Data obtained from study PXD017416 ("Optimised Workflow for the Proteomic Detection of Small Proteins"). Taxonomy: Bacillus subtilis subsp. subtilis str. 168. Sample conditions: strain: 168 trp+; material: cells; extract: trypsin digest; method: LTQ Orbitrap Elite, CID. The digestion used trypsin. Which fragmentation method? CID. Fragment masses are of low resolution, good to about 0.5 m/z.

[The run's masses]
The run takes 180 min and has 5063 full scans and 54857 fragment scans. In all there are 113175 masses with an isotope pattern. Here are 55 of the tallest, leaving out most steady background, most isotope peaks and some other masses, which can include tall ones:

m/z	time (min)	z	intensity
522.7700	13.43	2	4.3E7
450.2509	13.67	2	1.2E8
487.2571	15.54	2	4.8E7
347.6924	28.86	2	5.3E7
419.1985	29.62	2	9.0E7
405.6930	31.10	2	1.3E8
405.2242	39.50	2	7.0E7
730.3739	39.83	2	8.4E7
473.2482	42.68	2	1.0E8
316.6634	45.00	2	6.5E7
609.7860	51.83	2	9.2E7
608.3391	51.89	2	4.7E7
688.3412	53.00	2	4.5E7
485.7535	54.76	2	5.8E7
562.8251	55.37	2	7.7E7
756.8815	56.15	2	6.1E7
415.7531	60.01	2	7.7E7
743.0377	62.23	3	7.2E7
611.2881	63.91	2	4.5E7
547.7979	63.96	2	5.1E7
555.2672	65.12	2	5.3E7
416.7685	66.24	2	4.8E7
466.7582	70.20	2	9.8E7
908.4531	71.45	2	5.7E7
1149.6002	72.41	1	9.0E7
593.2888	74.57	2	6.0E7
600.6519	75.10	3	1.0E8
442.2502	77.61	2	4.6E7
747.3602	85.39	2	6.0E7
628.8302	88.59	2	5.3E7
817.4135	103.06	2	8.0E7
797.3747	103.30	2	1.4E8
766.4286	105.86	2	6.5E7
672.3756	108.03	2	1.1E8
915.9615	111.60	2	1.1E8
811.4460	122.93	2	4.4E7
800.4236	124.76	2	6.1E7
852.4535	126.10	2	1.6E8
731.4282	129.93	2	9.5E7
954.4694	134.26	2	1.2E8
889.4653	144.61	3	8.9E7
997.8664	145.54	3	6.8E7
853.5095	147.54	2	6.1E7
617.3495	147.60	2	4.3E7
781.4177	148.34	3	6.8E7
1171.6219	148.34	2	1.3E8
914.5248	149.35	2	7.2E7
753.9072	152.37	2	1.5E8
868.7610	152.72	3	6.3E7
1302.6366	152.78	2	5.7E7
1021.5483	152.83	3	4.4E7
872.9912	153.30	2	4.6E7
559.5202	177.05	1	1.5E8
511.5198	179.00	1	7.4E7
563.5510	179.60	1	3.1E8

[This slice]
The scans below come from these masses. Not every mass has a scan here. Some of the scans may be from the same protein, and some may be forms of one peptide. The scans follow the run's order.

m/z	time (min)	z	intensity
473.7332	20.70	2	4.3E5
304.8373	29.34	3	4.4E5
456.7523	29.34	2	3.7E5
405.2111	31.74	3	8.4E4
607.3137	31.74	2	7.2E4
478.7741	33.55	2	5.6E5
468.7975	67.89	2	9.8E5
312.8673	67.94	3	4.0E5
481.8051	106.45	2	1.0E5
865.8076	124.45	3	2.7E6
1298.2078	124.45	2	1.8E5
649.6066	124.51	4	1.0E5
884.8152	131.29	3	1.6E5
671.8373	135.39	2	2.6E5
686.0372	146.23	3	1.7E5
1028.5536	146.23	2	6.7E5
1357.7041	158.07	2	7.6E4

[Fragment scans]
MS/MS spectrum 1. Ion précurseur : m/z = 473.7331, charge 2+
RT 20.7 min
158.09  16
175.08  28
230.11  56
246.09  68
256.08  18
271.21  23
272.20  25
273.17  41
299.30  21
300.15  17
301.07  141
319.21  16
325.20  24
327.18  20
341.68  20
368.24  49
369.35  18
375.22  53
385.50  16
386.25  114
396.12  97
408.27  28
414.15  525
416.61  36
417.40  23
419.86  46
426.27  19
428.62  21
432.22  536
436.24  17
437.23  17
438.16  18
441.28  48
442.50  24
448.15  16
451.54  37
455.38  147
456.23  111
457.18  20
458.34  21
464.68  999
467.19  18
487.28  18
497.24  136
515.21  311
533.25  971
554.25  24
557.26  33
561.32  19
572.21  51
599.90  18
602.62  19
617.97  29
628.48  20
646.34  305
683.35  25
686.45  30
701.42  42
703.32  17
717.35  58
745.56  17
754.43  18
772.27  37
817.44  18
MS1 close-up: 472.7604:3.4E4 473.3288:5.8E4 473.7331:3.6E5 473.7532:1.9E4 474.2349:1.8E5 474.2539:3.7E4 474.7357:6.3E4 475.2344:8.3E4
Call: GGDALTGEAR (99%)
Marked peaks: y1 at 175.08 | b3 at 230.11 | y2 at 246.09 | a4 at 273.17 | b4 at 301.07 | y3 at 375.22 | a5 at 386.25 | b5-H2O at 396.12 | b5 at 414.15 | y4 at 432.22 | parent-H2O(2+) at 464.68 | b6-H2O at 497.24 | b6 at 515.21 | y5 at 533.25 | b7-H2O at 554.25 | b7 at 572.21 | y6 at 646.34 | b8-H2O at 683.35 | y7 at 717.35 | b9 at 772.27

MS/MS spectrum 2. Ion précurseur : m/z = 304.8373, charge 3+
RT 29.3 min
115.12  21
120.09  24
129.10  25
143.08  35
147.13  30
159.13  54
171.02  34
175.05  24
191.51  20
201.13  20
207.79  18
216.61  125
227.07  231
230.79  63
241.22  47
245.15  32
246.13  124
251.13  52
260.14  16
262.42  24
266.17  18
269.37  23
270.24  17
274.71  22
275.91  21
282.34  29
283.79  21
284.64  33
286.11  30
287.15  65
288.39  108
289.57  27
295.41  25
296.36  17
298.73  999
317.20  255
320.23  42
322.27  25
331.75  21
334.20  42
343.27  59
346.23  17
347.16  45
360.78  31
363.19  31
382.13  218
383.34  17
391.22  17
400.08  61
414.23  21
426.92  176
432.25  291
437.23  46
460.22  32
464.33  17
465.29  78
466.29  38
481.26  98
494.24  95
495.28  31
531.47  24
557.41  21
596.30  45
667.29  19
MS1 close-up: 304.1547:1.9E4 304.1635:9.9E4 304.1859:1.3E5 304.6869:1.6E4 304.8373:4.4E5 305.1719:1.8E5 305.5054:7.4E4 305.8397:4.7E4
Call: IHMVDAVK (99%)
Marked peaks: y1-H2O at 129.10 | y1 at 147.13 | y4(2+) at 216.61 | y2 at 246.13 | b2 at 251.13 | b5(2+) at 298.73 | y3 at 317.20 | y6(2+) at 331.75 | b6(2+) at 334.20 | b3 at 382.13 | y4 at 432.25 | b4 at 481.26 | b5 at 596.30 | b6 at 667.29

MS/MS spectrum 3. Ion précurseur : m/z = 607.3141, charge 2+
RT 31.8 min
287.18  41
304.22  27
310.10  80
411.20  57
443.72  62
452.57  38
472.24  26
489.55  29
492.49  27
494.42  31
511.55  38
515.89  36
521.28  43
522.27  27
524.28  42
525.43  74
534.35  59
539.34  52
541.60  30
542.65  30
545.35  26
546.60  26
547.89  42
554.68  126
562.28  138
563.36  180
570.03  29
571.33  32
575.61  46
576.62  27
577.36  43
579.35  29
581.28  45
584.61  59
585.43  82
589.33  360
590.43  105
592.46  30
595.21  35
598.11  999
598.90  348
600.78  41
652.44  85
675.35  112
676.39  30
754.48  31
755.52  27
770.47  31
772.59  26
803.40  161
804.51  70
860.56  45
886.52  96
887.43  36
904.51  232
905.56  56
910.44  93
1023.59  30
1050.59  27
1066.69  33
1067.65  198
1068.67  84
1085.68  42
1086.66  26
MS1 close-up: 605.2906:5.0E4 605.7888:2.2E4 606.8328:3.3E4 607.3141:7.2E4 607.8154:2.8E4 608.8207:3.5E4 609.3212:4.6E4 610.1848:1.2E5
Call: FREEIQTYK (99%)
Marked peaks: b2-NH3 at 287.18 | b2 at 304.22 | y2 at 310.10 | y3 at 411.20 | y4-H2O at 521.28 | y4 at 539.34 | b4 at 562.28 | parent-H2O(2+) at 598.11 | y5 at 652.44 | b5 at 675.35 | b5 M+1 at 676.39 | b6 at 803.40 | b6 M+1 at 804.51 | b7-H2O at 886.52 | b7 at 904.51 | b7 M+1 at 905.56 | y7 at 910.44 | b8-NH3 at 1050.59 | b8 at 1067.65 | b8 M+1 at 1068.67

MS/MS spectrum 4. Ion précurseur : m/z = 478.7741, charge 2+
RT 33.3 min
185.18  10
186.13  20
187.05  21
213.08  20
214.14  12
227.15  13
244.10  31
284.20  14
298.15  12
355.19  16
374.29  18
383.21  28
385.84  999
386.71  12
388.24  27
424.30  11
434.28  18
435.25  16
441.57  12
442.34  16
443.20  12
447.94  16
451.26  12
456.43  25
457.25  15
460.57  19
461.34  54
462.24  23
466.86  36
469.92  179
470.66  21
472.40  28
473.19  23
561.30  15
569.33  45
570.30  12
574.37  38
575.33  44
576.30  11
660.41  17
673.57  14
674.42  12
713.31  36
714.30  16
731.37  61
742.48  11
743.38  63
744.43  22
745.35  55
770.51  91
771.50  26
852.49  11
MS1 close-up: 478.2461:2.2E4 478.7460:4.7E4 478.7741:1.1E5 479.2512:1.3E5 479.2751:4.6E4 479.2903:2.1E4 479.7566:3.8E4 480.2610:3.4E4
Call: ADPVTVVQK (99%)
Marked peaks: b2 at 187.05 | b4 at 383.21 | y7(2+) at 385.84 | parent-H2O(2+) at 469.92 | y5 at 574.37 | y7 at 770.51 | y7 M+1 at 771.50

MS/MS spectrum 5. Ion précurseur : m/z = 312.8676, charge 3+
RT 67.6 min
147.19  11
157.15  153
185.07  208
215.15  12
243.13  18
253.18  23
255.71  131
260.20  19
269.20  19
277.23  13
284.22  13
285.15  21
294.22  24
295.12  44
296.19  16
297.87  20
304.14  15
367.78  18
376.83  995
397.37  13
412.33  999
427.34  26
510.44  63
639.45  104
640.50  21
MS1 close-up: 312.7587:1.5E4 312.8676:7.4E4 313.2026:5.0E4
Call: IAIELHLK (99%)
Marked peaks: a2 at 157.15 | b2 at 185.07 | y4(2+) at 255.71 | y6(2+) at 376.83 | y7(2+) at 412.33 | b4 at 427.34 | y4 at 510.44 | y5 at 639.45 | y5 M+1 at 640.50

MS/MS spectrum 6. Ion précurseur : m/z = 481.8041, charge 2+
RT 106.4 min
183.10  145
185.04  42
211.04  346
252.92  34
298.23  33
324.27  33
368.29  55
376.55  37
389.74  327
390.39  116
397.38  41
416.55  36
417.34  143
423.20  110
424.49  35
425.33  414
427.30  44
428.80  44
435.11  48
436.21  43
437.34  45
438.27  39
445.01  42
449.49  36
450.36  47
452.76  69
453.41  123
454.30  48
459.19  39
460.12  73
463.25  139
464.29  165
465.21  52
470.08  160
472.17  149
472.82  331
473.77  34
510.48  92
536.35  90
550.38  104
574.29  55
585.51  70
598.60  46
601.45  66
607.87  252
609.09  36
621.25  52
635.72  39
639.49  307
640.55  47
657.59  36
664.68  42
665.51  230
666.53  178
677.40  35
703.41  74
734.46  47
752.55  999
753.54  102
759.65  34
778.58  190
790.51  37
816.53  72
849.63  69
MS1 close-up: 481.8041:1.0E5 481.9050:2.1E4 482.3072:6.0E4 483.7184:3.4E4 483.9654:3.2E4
Call: unassigned

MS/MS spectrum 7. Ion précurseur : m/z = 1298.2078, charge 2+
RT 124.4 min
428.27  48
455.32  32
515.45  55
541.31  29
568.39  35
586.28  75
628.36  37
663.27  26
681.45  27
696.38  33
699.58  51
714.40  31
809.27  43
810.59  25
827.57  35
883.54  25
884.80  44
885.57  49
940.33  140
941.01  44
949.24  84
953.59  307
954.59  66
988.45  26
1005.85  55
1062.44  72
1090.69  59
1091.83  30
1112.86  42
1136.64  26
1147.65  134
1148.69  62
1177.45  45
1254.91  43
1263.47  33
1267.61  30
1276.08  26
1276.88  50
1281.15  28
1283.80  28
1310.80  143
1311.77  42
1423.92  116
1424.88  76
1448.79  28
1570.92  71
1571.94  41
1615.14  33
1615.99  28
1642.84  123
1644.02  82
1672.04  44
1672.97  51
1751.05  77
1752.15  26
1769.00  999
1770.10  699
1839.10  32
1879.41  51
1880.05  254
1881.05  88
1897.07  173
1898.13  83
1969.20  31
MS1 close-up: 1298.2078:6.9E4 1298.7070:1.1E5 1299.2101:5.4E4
Call: IEETLIQPTFIYGHPVEISPLAK (99%)
Marked peaks: y4 at 428.27 | b4-H2O at 455.32 | y5 at 515.45 | b5-H2O at 568.39 | b5 at 586.28 | y6 at 628.36 | b6-H2O at 681.45 | b6 at 699.58 | b7-NH3 at 810.59 | b7 at 827.57 | y17-H2O(2+) at 940.33 | y17(2+) at 949.24 | y9 at 953.59 | y9 M+1 at 954.59 | y10 at 1090.69 | y10 M+1 at 1091.83 | y20(2+) at 1112.86 | y11 at 1147.65 | y11 M+1 at 1148.69 | y12 at 1310.80 | y12 M+1 at 1311.77 | y13 at 1423.92 | y13 M+1 at 1424.88 | b12 at 1448.79 | y14 at 1570.92 | y14 M+1 at 1571.94 | b14 at 1642.84 | b14 M+1 at 1644.02 | y15 at 1672.04 | y15 M+1 at 1672.97 | y16-H2O at 1751.05 | y16-H2O M+1 at 1752.15 | y16 at 1769.00 | y16 M+1 at 1770.10 | b16 at 1839.10 | y17-NH3 at 1880.05 | y17-NH3 M+1 at 1881.05 | y17 at 1897.07 | y17 M+1 at 1898.13

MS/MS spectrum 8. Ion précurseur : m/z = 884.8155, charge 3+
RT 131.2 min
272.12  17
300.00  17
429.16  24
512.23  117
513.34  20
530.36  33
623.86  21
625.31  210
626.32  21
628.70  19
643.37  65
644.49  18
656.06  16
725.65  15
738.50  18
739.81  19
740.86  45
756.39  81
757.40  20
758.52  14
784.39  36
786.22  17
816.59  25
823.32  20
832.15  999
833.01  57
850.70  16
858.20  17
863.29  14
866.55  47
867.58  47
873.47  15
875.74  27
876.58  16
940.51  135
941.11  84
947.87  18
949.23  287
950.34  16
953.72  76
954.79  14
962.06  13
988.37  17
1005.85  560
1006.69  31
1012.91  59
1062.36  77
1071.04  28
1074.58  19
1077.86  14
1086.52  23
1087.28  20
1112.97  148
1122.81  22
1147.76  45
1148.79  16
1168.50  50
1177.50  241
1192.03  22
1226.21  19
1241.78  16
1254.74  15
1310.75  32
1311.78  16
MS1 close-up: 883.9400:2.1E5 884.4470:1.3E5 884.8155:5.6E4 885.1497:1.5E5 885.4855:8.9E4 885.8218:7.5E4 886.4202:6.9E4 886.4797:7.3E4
Relative to scan 7, this peptide measures about 57.02 Da heavier. Shared peaks include scan 7's y9, y11, y12 and y17(2+). Shifted by that mass: that scan's b5 to 643.37, b6 to 756.39.
Call: (+57.02)-IEETLIQPTFIYGHPVEISPLAK (85%) / something unlisted (15%)
Marked peaks: b4-H2O at 512.23 | b4-H2O M+1 at 513.34 | b4 at 530.36 | b5-H2O at 625.31 | b5-H2O M+1 at 626.32 | b5 at 643.37 | b5 M+1 at 644.49 | b6 at 756.39 | b7-H2O at 866.55 | b7-NH3 at 867.58 | y17(2+) at 949.23 | y9 at 953.72 | y9 M+1 at 954.79 | y18(2+) at 1005.85 | y19(2+) at 1062.36 | y20(2+) or b19(2+) at 1112.97 | y11 at 1147.76 | y11 M+1 at 1148.79 | y21(2+) at 1177.50 | y12 at 1310.75 | y12 M+1 at 1311.78

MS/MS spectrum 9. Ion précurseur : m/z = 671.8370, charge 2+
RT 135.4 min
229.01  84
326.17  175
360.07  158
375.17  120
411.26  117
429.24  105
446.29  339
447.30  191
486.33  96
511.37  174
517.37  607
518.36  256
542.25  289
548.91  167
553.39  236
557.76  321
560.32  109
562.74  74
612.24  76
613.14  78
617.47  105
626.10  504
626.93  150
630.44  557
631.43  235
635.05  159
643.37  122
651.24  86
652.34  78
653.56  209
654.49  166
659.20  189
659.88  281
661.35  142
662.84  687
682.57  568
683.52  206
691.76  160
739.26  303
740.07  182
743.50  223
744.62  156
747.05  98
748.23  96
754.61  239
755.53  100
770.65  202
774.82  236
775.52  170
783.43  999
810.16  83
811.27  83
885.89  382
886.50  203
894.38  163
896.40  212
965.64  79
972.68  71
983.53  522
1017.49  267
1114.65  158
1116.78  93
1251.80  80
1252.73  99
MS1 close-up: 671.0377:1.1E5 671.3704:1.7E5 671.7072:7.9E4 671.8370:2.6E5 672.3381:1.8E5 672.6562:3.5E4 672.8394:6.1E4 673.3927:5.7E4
Call: DIMSLTENLVAH (99%)
Marked peaks: b2 at 229.01 | y3 at 326.17 | b3 at 360.07 | b4-H2O at 429.24 | b5-H2O at 542.25 | y5 at 553.39 | y10(2+) at 557.76 | b5 at 560.32 | b6-H2O at 643.37 | b6 at 661.35 | parent-H2O(2+) at 662.84 | y6 at 682.57 | y6 M+1 at 683.52 | y7 at 783.43 | b8-H2O at 886.50 | y8 at 896.40 | y9-H2O at 965.64 | y9 at 983.53 | b9 at 1017.49 | y10 at 1114.65

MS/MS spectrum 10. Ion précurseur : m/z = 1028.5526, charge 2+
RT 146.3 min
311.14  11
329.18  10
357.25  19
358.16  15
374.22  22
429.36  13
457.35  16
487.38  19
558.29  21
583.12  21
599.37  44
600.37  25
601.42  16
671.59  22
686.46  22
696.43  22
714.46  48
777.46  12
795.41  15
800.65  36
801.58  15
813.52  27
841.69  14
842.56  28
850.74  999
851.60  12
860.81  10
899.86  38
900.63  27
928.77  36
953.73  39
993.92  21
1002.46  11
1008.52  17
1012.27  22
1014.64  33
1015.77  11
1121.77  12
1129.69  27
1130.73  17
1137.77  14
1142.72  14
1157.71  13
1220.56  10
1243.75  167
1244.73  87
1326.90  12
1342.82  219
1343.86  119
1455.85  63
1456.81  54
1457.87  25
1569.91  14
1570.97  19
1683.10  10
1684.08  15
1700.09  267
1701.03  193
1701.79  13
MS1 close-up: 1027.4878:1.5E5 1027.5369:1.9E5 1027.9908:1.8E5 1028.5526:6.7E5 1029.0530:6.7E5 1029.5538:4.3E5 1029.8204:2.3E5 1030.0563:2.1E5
Call: EAGVPFIVNDDVELALNLK (99%)
Marked peaks: y3 at 374.22 | y4 at 487.38 | y5 at 558.29 | y6 at 671.59 | a7 at 686.46 | b7-H2O at 696.43 | b7 at 714.46 | y7 at 800.65 | y7 M+1 at 801.58 | b8 at 813.52 | y15(2+) at 850.74 | y17(2+) at 928.77 | y10 at 1129.69 | y10 M+1 at 1130.73 | y11 at 1243.75 | y11 M+1 at 1244.73 | y12 at 1342.82 | y12 M+1 at 1343.86 | y13 at 1455.85 | y13 M+1 at 1456.81 | y15 at 1700.09 | y15 M+1 at 1701.03

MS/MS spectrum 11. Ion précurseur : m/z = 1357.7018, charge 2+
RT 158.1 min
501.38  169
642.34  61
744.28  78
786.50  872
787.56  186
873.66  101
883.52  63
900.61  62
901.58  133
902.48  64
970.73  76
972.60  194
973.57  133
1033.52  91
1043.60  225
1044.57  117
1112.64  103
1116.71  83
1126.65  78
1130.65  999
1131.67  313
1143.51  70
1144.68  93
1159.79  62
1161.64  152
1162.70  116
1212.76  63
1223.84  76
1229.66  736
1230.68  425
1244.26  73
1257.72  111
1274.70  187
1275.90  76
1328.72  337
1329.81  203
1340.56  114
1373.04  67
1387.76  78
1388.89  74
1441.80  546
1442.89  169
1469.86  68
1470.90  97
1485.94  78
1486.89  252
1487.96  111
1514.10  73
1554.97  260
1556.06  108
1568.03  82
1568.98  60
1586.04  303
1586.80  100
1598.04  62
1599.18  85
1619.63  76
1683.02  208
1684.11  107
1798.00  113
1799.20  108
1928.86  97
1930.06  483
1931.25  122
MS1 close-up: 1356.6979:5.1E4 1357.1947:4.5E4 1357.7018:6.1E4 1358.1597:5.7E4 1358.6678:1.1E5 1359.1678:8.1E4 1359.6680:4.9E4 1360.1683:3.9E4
Call: no reliable match

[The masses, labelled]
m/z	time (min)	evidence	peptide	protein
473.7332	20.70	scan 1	GGDALTGEAR	thiE
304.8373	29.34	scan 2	IHMVDAVK	lysS
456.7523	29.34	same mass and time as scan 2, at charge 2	IHMVDAVK	lysS
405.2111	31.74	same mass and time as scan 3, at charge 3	FREEIQTYK	thiE
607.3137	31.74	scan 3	FREEIQTYK	thiE
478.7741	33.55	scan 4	ADPVTVVQK	thiE
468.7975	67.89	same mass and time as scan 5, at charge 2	IAIELHLK	lysS
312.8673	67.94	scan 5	IAIELHLK	lysS
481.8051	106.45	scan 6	unlabelled	-
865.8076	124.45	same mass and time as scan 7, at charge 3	IEETLIQPTFIYGHPVEISPLAK	lysS
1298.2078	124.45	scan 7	IEETLIQPTFIYGHPVEISPLAK	lysS
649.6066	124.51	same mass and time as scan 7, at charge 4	IEETLIQPTFIYGHPVEISPLAK	lysS
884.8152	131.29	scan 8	(+57.02)-IEETLIQPTFIYGHPVEISPLAK	lysS
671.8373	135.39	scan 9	DIMSLTENLVAH	lysS
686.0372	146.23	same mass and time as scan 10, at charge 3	EAGVPFIVNDDVELALNLK	thiE
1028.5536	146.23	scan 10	EAGVPFIVNDDVELALNLK	thiE
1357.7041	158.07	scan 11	unlabelled	-

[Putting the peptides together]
- Scans 1, 3, 4 and 10: 4 peptides of Thiamine-phosphate synthase (thiE, P39594). These scans cover residues 26-34, 49-58, 71-89 and 211-219 of its 222 residues.
- Scans 2, 5, 7, 8 and 9: 4 peptides of Lysine--tRNA ligase (lysS, P37477). These scans cover residues 234-241, 285-296, 323-330 and 375-397 of its 499 residues.